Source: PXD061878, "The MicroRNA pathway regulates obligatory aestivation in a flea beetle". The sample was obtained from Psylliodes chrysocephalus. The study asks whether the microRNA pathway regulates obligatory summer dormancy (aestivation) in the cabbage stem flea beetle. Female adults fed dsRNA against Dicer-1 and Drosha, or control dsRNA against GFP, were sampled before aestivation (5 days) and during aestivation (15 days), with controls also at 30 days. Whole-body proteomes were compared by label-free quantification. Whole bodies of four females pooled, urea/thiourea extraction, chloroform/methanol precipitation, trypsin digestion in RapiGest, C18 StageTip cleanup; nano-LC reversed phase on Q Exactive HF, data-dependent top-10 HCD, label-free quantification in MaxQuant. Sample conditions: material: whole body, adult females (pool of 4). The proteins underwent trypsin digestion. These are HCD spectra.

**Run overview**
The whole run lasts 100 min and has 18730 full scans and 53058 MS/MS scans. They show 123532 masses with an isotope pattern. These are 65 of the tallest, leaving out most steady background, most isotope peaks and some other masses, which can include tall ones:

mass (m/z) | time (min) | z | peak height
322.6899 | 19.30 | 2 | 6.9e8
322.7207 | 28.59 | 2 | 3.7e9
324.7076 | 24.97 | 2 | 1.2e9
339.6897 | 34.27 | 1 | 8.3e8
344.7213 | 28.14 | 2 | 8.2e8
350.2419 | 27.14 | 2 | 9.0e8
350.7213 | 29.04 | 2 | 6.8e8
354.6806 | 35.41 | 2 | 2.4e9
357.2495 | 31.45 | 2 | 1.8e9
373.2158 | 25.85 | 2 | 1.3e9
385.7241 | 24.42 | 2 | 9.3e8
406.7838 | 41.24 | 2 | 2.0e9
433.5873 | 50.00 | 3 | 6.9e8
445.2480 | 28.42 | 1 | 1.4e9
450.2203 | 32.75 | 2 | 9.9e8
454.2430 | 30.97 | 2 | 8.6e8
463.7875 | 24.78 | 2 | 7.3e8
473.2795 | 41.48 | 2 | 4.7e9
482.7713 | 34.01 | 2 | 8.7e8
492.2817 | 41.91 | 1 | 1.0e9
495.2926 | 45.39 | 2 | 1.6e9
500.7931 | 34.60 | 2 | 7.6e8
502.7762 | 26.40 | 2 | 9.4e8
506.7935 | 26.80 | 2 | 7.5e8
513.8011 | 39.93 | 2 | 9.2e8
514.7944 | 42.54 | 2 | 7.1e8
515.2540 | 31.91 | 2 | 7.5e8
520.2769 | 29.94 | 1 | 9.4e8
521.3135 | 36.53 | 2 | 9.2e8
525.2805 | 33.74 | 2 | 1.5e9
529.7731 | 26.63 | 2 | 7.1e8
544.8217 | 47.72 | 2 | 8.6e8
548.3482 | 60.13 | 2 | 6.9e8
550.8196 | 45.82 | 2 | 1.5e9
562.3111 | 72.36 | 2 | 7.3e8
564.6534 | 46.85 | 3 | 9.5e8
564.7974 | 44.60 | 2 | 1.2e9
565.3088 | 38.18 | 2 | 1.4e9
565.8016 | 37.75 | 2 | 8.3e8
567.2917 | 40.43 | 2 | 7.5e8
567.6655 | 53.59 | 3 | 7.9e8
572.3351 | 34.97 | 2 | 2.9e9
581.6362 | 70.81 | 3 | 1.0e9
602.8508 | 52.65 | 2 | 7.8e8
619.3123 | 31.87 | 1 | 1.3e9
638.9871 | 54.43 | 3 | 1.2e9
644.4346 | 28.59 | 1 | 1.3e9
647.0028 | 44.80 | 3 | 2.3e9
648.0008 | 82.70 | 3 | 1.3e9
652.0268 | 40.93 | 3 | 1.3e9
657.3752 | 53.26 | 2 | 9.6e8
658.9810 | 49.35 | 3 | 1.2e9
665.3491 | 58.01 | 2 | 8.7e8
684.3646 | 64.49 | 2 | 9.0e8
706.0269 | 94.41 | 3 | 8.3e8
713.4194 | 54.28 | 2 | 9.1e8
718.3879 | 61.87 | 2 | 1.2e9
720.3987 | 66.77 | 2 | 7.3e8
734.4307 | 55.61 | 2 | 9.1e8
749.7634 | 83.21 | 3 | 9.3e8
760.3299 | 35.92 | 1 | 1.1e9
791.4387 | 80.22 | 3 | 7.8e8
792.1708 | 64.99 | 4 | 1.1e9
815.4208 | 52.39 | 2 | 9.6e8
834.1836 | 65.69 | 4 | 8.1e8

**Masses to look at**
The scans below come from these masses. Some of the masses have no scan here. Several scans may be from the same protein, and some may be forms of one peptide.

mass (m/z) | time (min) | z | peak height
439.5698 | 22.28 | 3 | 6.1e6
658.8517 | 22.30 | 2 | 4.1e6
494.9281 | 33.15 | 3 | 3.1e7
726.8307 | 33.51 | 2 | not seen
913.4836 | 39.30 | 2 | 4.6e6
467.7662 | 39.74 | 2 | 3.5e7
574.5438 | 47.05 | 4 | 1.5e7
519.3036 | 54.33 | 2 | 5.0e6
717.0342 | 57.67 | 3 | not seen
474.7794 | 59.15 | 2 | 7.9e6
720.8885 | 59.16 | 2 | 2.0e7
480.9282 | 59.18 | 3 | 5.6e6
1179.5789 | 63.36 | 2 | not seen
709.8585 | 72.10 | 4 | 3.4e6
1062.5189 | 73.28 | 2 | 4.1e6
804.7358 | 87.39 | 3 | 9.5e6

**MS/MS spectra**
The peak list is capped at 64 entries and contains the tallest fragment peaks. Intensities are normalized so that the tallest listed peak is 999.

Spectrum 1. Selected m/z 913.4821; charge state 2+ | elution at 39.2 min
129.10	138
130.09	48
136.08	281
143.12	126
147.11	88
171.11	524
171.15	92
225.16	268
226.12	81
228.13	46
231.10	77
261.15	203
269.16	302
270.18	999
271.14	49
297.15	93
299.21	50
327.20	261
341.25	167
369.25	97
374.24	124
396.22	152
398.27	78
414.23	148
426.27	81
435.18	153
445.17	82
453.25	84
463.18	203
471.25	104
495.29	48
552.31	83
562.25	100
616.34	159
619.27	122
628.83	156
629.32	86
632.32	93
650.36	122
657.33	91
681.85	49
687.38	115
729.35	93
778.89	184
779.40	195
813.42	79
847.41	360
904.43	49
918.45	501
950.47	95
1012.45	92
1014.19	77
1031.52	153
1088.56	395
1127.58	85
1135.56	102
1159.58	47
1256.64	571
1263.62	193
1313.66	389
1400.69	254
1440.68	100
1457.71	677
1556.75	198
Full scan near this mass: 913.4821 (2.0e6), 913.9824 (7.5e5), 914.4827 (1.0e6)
Rank 1: VAVVGSGPAGLAC(cam)ANQLNK
Confidence: almost certain, 99%
Alternative assignments: -
Peaks accounted for: 147.11 = y1 +K; 261.15 = y2 +N; 374.24 = y3 +L; 616.34 = y5 +NQ; 687.38 = y6 +A; 847.41 = y7 +C(cam); 918.45 = y8 +A; 1031.52 = y9 +L; 1088.56 = y10 +G; 1159.58 = y11 +A; 1256.64 = y12 +P; 628.83 = y12²⁺; 1313.66 = y13 +G; 657.33 = y13²⁺; 1400.69 = y14 +S; 1457.71 = y15 +G; 729.35 = y15²⁺; 778.89 = y16²⁺ +V; 171.11 = b2 +VA; 270.18 = b3 +V; 369.25 = b4 +V; 426.27 = b5 +G; 129.10 = y1-H2O; 130.09 = y1-NH3; 1440.68 = y15-NH3; 495.29 = b6-H2O; 552.31 = b7-H2O; 143.12 = a2; 341.25 = a4; 398.27 = a5; 226.12 = int(GPA); 228.13 = int(LN); 327.20 = int(AVVG)

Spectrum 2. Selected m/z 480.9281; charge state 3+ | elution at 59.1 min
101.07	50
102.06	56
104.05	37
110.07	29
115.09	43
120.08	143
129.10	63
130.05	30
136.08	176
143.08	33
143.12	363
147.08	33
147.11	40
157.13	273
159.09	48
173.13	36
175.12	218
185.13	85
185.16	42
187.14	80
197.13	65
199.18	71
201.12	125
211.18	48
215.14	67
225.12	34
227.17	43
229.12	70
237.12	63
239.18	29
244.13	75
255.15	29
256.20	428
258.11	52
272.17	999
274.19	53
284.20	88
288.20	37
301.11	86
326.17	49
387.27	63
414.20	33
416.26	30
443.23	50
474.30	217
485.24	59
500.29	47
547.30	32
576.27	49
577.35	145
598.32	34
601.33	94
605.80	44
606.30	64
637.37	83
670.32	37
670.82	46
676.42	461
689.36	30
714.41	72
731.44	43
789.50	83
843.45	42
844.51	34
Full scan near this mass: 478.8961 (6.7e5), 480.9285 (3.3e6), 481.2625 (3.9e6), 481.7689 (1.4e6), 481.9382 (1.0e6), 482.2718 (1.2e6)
Rank 1: AIGDQLELTLDPR
Confidence: almost certain, 99%
Alternative assignments: -
Peaks accounted for: 175.12 = y1 +R; 272.17 = y2 +P; 500.29 = y4 +LD; 601.33 = y5 +T; 714.41 = y6 +L; 843.45 = y7 +E; 185.13 = b2 +AI; 485.24 = b5 +GDQ; 598.32 = b6 +L; 255.15 = y2-NH3; 157.13 = a2; 301.11 = int(GDQ); 326.17 = int(LDP); 414.20 = int(IGDQ); 101.07 = immonium Q; 102.06 = immonium E

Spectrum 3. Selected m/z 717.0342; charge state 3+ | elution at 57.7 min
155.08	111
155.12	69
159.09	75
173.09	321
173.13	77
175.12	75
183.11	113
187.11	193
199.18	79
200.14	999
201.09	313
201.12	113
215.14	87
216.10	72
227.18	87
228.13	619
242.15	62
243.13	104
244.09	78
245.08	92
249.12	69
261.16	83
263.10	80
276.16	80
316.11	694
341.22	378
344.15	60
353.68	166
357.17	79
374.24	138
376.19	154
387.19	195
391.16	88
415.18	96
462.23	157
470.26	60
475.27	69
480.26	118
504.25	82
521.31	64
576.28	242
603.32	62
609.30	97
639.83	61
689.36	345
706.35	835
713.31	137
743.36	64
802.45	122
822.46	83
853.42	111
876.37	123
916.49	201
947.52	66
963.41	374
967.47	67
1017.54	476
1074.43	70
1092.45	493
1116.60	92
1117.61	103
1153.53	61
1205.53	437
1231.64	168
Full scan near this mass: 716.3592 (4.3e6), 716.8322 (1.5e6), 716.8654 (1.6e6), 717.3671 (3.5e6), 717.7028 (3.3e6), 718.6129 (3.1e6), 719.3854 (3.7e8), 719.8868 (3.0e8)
Rank 1: QALYHLLQTNNFPEFTGR
Confidence: highly likely, 90%
Alternative assignments: -
Peaks accounted for: 175.12 = y1 +R; 480.26 = y4 +FTG; 609.30 = y5 +E; 706.35 = y6 +P; 353.68 = y6²⁺; 853.42 = y7 +F; 967.47 = y8 +N; 822.46 = b7-NH3; 475.27 = b8-H2O²⁺; 639.83 = b11-H2O²⁺
Probably co-isolated: AEDVTNILNWEK/2 at m/z 716.36, with 201.09 = b2; 276.16 = y2; 316.11 = b3; 415.18 = b4; 462.23 = y3; 576.28 = y4; 689.36 = y5; 802.45 = y6; 916.49 = y7; 1017.54 = y8; 1116.60 = y9; 1231.64 = y10

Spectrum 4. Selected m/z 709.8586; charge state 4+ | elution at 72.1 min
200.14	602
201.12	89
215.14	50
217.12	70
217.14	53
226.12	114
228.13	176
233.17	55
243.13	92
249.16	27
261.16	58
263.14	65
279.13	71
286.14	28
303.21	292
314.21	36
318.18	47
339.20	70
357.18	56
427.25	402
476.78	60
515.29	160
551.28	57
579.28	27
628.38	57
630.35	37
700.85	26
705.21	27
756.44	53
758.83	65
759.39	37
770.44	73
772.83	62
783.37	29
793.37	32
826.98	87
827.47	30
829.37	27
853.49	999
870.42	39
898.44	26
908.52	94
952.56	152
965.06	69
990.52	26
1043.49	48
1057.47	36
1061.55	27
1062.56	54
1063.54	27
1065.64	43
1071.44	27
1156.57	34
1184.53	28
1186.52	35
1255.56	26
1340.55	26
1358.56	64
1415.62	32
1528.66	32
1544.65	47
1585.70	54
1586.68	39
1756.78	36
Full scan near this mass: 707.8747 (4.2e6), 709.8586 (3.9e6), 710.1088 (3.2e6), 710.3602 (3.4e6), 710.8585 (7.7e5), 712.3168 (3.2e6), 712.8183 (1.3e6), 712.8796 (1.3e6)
Rank 1: NIEC(cam)AIIDHAFEN(deam)GWIVPQIPDKR
Confidence: more likely than not, 70%
Alternative assignments: -
Peaks accounted for: 303.21 = y2 +KR; 515.29 = y4 +PD; 628.38 = y5 +I; 756.44 = y6 +Q; 853.49 = y7 +P; 427.25 = y7²⁺; 952.56 = y8 +V; 476.78 = y8²⁺; 1065.64 = y9 +I; 228.13 = b2 +NI; 357.18 = b3 +E; 1528.66 = b13; 1585.70 = b14 +G; 200.14 = a2; 215.14 = int(IE-CO); 226.12 = int(PQ); 243.13 = int(IE); 339.20 = int(PQI); 551.28 = int(PQIPD)

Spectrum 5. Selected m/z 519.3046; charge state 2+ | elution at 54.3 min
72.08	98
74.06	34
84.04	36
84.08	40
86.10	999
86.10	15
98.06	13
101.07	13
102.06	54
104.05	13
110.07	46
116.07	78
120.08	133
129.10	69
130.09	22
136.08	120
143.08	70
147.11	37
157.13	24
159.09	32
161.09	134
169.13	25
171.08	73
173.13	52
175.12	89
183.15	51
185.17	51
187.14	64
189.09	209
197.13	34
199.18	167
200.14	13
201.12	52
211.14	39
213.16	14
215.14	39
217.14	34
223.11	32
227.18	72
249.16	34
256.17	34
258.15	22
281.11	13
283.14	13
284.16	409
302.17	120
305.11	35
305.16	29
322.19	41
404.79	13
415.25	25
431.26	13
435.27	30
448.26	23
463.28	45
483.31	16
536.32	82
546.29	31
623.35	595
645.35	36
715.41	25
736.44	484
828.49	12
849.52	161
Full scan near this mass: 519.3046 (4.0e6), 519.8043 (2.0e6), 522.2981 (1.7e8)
Rank 1: STIISTLFR
Confidence: almost certain, 99%
Alternative assignments: -
Peaks accounted for: 175.12 = y1 +R; 322.19 = y2 +F; 435.27 = y3 +L; 536.32 = y4 +T; 623.35 = y5 +S; 736.44 = y6 +I; 849.52 = y7 +I; 189.09 = b2 +ST; 302.17 = b3 +I; 415.25 = b4 +I; 305.16 = y2-NH3; 171.08 = b2-H2O; 284.16 = b3-H2O; 161.09 = a2; 173.13 = int(IS-CO); 187.14 = int(TI-CO); 197.13 = int(TI-H2O); 199.18 = int(II-CO); 201.12 = int(IS); 215.14 = int(TI); 227.18 = int(II); 74.06 = immonium T; 86.10 = immonium L/I; 120.08 = immonium F

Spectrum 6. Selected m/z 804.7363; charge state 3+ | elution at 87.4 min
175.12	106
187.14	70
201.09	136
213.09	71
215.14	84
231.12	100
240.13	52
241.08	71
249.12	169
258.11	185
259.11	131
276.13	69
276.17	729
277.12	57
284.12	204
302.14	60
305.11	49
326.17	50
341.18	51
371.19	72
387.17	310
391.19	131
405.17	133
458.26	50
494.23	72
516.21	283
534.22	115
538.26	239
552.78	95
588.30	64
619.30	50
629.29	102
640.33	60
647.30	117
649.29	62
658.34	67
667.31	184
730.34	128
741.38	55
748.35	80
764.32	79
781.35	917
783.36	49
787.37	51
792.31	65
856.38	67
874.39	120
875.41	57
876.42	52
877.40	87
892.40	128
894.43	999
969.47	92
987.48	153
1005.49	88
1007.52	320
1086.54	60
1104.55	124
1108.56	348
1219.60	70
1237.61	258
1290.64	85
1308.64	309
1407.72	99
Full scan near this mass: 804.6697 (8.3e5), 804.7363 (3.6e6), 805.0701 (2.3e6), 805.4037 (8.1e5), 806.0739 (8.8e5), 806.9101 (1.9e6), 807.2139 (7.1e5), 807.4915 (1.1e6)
Rank 1: EFQELTGSLVAETLLNEFDTR
Confidence: almost certain, 99%
Alternative assignments: -
Peaks accounted for: 175.12 = y1 +R; 276.17 = y2 +T; 391.19 = y3 +D; 538.26 = y4 +F; 667.31 = y5 +E; 781.35 = y6 +N; 894.43 = y7 +L; 1007.52 = y8 +L; 1108.56 = y9 +T; 1237.61 = y10 +E; 619.30 = y10²⁺; 1308.64 = y11 +A; 1407.72 = y12 +V; 277.12 = b2 +EF; 405.17 = b3 +Q; 534.22 = b4 +E; 647.30 = b5 +L; 748.35 = b6 +T; 892.40 = b8 +GS; 1005.49 = b9 +L; 1104.55 = b10 +V; 649.29 = y5-H2O; 764.32 = y6-NH3; 876.42 = y7-H2O; 877.40 = y7-NH3; 1219.60 = y10-H2O; 1290.64 = y11-H2O; 259.11 = b2-H2O; 387.17 = b3-H2O; 516.21 = b4-H2O; 629.29 = b5-H2O; 730.34 = b6-H2O; 787.37 = b7-H2O; 874.39 = b8-H2O; 987.48 = b9-H2O; 1086.54 = b10-H2O; 249.12 = a2; 187.14 = int(LT-CO); 201.09 = int(AE); 215.14 = int(LT); 258.11 = int(QE); 276.13 = int(FQ); 284.12 = int(AET-H2O); 302.14 = int(AET); 371.19 = int(QEL)

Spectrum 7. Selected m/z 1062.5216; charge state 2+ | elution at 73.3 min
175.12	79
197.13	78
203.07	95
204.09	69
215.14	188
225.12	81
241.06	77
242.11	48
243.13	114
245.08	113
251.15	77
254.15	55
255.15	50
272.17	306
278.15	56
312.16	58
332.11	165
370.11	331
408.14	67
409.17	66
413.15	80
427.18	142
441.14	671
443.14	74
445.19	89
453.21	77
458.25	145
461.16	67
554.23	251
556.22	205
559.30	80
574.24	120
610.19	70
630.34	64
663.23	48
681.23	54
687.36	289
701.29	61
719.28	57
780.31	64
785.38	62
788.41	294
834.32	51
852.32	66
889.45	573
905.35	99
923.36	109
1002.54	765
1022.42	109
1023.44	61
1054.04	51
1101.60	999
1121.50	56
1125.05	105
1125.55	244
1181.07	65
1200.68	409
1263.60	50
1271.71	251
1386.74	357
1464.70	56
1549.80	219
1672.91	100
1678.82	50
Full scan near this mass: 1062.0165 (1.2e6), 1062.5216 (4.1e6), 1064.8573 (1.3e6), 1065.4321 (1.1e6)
Rank 1: ELSDEYDAVVLTTGATWPR picked at isotope +1
Confidence: almost certain, 99%
Alternative assignments: -
Peaks accounted for: 175.12 = y1 +R; 272.17 = y2 +P; 458.25 = y3 +W; 559.30 = y4 +T; 630.34 = y5 +A; 687.36 = y6 +G; 788.41 = y7 +T; 889.45 = y8 +T; 1002.54 = y9 +L; 1101.60 = y10 +V; 1200.68 = y11 +V; 1271.71 = y12 +A; 1386.74 = y13 +D; 1549.80 = y14 +Y; 243.13 = b2 +EL; 445.19 = b4 +SD; 574.24 = b5 +E; 852.32 = b7 +YD; 923.36 = b8 +A; 1022.42 = b9 +V; 1121.50 = b10 +V; 255.15 = y2-NH3; 225.12 = b2-H2O; 312.16 = b3-H2O; 427.18 = b4-H2O; 556.22 = b5-H2O; 719.28 = b6-H2O; 834.32 = b7-H2O; 905.35 = b8-H2O; 215.14 = a2; 203.07 = int(SD); 245.08 = int(DE); 332.11 = int(SDE); 408.14 = int(DEY)

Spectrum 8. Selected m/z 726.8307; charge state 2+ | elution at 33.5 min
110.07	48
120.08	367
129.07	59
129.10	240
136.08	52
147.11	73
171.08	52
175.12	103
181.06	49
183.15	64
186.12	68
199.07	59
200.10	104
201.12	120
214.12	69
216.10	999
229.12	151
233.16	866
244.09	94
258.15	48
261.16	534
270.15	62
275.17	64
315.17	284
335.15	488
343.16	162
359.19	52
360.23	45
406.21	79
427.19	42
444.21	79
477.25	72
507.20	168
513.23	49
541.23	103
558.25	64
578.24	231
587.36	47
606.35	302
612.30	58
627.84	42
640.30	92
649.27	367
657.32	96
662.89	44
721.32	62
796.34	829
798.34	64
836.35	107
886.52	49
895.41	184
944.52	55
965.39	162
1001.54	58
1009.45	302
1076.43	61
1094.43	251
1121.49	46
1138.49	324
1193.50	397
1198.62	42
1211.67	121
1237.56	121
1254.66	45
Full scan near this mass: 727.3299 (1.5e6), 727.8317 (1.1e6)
Rank 1: TNVENVFAAGDC(cam)R
Confidence: almost certain, 99%
Alternative assignments: -
Peaks accounted for: 175.12 = y1 +R; 335.15 = y2 +C(cam); 507.20 = y4 +GD; 578.24 = y5 +A; 649.27 = y6 +A; 796.34 = y7 +F; 895.41 = y8 +V; 1009.45 = y9 +N; 1138.49 = y10 +E; 1237.56 = y11 +V; 216.10 = b2 +TN; 315.17 = b3 +V; 444.21 = b4 +E; 558.25 = b5 +N; 657.32 = b6 +V; 199.07 = b2-NH3; 427.19 = b4-NH3; 541.23 = b5-NH3; 640.30 = b6-NH3; 129.07 = int(AG); 186.12 = int(NV-CO); 200.10 = int(AAG); 201.12 = int(VE-CO); 214.12 = int(NV); 229.12 = int(VE); 244.09 = int(EN); 343.16 = int(NVE); 120.08 = immonium F

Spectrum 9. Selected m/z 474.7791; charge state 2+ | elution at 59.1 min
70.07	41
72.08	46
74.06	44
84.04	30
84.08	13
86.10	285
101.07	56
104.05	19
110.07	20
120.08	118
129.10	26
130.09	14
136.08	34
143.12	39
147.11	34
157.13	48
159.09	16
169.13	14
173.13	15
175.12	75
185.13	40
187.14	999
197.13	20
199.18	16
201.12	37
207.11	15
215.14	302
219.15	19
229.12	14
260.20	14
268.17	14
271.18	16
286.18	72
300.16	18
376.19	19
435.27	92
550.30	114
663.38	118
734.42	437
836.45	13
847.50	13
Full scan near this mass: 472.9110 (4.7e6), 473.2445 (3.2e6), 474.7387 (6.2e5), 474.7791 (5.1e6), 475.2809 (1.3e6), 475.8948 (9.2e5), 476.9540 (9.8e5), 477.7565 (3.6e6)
Rank 1: TLALDFLR
Confidence: almost certain, 99%
Alternative assignments: -
Peaks accounted for: 175.12 = y1 +R; 435.27 = y3 +FL; 550.30 = y4 +D; 663.38 = y5 +L; 734.42 = y6 +A; 847.50 = y7 +L; 215.14 = b2 +TL; 286.18 = b3 +A; 271.18 = y2-NH3; 197.13 = b2-H2O; 268.17 = b3-H2O; 74.06 = a1; 187.14 = a2; 157.13 = int(LA-CO); 185.13 = int(LA); 201.12 = int(LD-CO); 229.12 = int(LD); 300.16 = int(ALD); 376.19 = int(LDF); 86.10 = immonium L/I; 120.08 = immonium F

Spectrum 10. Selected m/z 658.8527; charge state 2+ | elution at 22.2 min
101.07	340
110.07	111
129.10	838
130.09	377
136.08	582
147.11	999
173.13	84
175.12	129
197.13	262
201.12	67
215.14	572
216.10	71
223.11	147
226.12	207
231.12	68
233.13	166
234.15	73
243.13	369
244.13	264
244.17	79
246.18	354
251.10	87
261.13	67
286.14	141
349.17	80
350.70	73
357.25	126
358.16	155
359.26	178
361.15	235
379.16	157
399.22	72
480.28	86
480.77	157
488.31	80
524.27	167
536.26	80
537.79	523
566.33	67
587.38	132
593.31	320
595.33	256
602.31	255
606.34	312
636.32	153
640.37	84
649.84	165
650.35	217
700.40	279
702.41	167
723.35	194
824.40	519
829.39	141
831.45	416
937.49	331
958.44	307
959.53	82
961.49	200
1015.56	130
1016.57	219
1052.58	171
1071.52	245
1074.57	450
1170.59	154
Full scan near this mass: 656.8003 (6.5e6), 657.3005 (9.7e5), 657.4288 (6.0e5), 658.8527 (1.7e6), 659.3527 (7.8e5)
Rank 1: LEDKEDVELVK
Confidence: almost certain, 99%
Alternative assignments: -
Peaks accounted for: 147.11 = y1 +K; 246.18 = y2 +V; 359.26 = y3 +L; 488.31 = y4 +E; 587.38 = y5 +V; 702.41 = y6 +D; 831.45 = y7 +E; 959.53 = y8 +K; 480.28 = y8²⁺; 1074.57 = y9 +D; 537.79 = y9²⁺; 602.31 = y10²⁺ +E; 243.13 = b2 +LE; 358.16 = b3 +D; 829.39 = b7; 958.44 = b8 +E; 1071.52 = b9 +L; 536.26 = b9²⁺; 1170.59 = b10 +V; 129.10 = y1-H2O; 130.09 = y1-NH3; 593.31 = y10-H2O²⁺; 215.14 = a2; 649.84 = parent-H2O²⁺; 650.35 = parent-NH3²⁺; 244.13 = int(DK)
Probably co-isolated: YSQLTSSSLDSK/2 at m/z 658.32, with 234.15 = y2; 251.10 = b2; 349.17 = y3; 379.16 = b3; 636.32 = y6; 723.35 = y7; 824.40 = y8; 937.49 = y9

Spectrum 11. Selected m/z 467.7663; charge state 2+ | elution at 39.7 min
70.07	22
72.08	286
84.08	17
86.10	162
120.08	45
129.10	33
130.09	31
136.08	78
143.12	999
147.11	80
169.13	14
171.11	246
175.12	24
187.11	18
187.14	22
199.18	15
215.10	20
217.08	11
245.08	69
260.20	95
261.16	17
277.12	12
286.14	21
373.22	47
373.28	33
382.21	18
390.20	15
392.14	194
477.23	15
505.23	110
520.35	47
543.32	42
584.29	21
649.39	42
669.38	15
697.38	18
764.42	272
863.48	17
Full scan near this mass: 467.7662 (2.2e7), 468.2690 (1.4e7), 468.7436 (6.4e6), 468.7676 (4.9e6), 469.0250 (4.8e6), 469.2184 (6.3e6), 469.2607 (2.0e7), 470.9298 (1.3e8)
Rank 1: AVDEFLIK
Confidence: almost certain, 99%
Alternative assignments: -
Peaks accounted for: 147.11 = y1 +K; 260.20 = y2 +I; 373.28 = y3 +L; 520.35 = y4 +F; 649.39 = y5 +E; 764.42 = y6 +D; 863.48 = y7 +V; 171.11 = b2 +AV; 286.14 = b3 +D; 129.10 = y1-H2O; 130.09 = y1-NH3; 143.12 = a2; 187.11 = int(VD-CO); 215.10 = int(VD); 217.08 = int(DE-CO); 245.08 = int(DE); 261.16 = int(FL); 277.12 = int(EF); 390.20 = int(EFL); 392.14 = int(DEF); 505.23 = int(DEFL); 72.08 = immonium V; 84.08 = immonium K-NH3; 86.10 = immonium L/I; 120.08 = immonium F

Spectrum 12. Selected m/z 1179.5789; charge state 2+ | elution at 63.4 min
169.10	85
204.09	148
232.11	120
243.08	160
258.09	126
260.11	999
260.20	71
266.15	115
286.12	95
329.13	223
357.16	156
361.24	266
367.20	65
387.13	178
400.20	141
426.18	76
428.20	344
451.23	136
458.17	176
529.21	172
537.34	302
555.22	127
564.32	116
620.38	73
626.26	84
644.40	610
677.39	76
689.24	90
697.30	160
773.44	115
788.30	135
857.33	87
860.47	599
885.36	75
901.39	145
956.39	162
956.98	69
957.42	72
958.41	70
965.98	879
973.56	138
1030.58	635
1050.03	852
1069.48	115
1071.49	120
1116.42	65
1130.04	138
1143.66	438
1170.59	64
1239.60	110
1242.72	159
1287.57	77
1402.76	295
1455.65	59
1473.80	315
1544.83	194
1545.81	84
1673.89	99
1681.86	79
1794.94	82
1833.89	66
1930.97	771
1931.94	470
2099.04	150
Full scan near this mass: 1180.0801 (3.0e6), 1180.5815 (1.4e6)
Rank 1: VC(cam)PAPC(cam)EAAC(cam)VLGISEPSVTIK
Confidence: almost certain, 99%
Alternative assignments: -
Peaks accounted for: 260.20 = y2 +IK; 361.24 = y3 +T; 644.40 = y6 +PSV; 773.44 = y7 +E; 860.47 = y8 +S; 973.56 = y9 +I; 1030.58 = y10 +G; 1143.66 = y11 +L; 1242.72 = y12 +V; 1402.76 = y13 +C(cam); 1473.80 = y14 +A; 1544.83 = y15 +A; 1673.89 = y16 +E; 1833.89 = y17 +C(cam); 1930.97 = y18 +P; 965.98 = y18²⁺; 2099.04 = y20 +PA; 1050.03 = y20²⁺; 1130.04 = y21²⁺ +C(cam); 260.11 = b2 +VC(cam); 357.16 = b3 +P; 428.20 = b4 +A; 885.36 = b8; 956.39 = b9 +A; 1116.42 = b10 +C(cam); 956.98 = y18-H2O²⁺; 232.11 = a2; 400.20 = a4; 169.10 = int(PA); 258.09 = int(C(cam)P); 266.15 = int(PAP); 329.13 = int(C(cam)PA); 387.13 = int(PC(cam)E); 426.18 = int(C(cam)PAP); 458.17 = int(APC(cam)E); 529.21 = int(PC(cam)EAA); 555.22 = int(PAPC(cam)E); 626.26 = int(PAPC(cam)EA); 689.24 = int(PC(cam)EAAC(cam))

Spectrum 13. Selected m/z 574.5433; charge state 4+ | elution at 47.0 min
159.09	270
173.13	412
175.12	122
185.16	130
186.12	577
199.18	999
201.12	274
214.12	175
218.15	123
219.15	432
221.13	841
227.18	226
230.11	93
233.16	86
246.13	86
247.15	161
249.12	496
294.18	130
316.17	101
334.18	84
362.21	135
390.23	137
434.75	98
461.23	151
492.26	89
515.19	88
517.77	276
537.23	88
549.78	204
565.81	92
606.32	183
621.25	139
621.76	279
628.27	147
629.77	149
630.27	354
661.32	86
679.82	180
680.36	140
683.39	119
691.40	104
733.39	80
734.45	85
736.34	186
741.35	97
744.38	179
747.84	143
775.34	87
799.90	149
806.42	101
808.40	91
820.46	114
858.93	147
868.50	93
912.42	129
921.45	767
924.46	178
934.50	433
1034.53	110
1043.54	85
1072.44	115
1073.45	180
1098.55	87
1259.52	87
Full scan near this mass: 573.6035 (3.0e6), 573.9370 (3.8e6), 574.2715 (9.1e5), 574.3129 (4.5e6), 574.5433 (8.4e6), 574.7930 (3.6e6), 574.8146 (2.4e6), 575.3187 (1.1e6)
Rank 1: VFSIMTQEFLDDGKGHVSGVK picked at isotope +1
Confidence: almost certain, 99%
Alternative assignments: -
Peaks accounted for: 390.23 = y4; 683.39 = y7 +GHV; 868.50 = y9 +GK; 434.75 = y9²⁺; 492.26 = y10²⁺ +D; 1098.55 = y11 +D; 549.78 = y11²⁺; 606.32 = y12²⁺ +L; 744.38 = y14²⁺ +EF; 808.40 = y15²⁺ +Q; 858.93 = y16²⁺ +T; 924.46 = y17²⁺ +M; 247.15 = b2 +VF; 334.18 = b3 +S; 799.90 = y15-NH3²⁺; 316.17 = b3-H2O; 219.15 = a2

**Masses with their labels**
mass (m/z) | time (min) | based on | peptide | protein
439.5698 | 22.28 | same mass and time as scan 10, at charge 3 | LEDKEDVELVK | Glutamate synthase [NADH] (A0A9P0GCQ0)
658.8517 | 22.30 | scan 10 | LEDKEDVELVK | Glutamate synthase [NADH] (A0A9P0GCQ0)
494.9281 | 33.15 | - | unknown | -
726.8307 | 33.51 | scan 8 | TNVENVFAAGDC(cam)R | Glutamate synthase [NADH] (A0A9P0GCQ0)
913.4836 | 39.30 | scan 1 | VAVVGSGPAGLAC(cam)ANQLNK | Glutamate synthase [NADH] (A0A9P0GCQ0)
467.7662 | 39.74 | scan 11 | AVDEFLIK | Glutamate synthase [NADH] (A0A9P0GCQ0)
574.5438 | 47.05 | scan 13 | VFSIMTQEFLDDGKGHVSGVK picked at isotope +1 | Glutamate synthase [NADH] (A0A9P0GCQ0)
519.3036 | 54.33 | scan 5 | STIISTLFR | Uncharacterized protein (A0A9P0CLV3)
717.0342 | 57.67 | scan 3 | QALYHLLQTNNFPEFTGR | Glutamate synthase [NADH] (A0A9P0GCQ0)
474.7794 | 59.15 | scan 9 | TLALDFLR | Uncharacterized protein (A0A9P0CLV3)
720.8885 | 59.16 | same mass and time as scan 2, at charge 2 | AIGDQLELTLDPR | Glutamate synthase [NADH] (A0A9P0GCQ0)
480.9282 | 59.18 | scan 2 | AIGDQLELTLDPR | Glutamate synthase [NADH] (A0A9P0GCQ0)
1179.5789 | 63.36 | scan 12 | VC(cam)PAPC(cam)EAAC(cam)VLGISEPSVTIK | Glutamate synthase [NADH] (A0A9P0GCQ0)
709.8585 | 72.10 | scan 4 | NIEC(cam)AIIDHAFEN(deam)GWIVPQIPDKR (uncertain) | Glutamate synthase [NADH] (A0A9P0GCQ0), if the peptide is right
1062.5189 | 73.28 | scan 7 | ELSDEYDAVVLTTGATWPR picked at isotope +1 | Glutamate synthase [NADH] (A0A9P0GCQ0)
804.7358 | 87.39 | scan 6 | EFQELTGSLVAETLLNEFDTR | Glutamate synthase [NADH] (A0A9P0GCQ0)

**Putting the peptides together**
- Scans 1, 2, 3, 6, 7, 8, 10, 11, 12 and 13: 10 peptides of Glutamate synthase [NADH] (PSYICH_LOCUS5645, A0A9P0GCQ0). These scans cover residues 1445-1455, 1460-1480, 1618-1657, 1686-1704, 1764-1782, 1892-1912, 1955-1967, 1977-1989 and 2008-2015 of its 2038 residues. Scan 4 may belong here too.
- Scans 5 and 9: 2 peptides of Uncharacterized protein (PSYICH_LOCUS2284, A0A9P0CLV3). These scans cover residues 1084-1092 and 1109-1116 of its 1285 residues.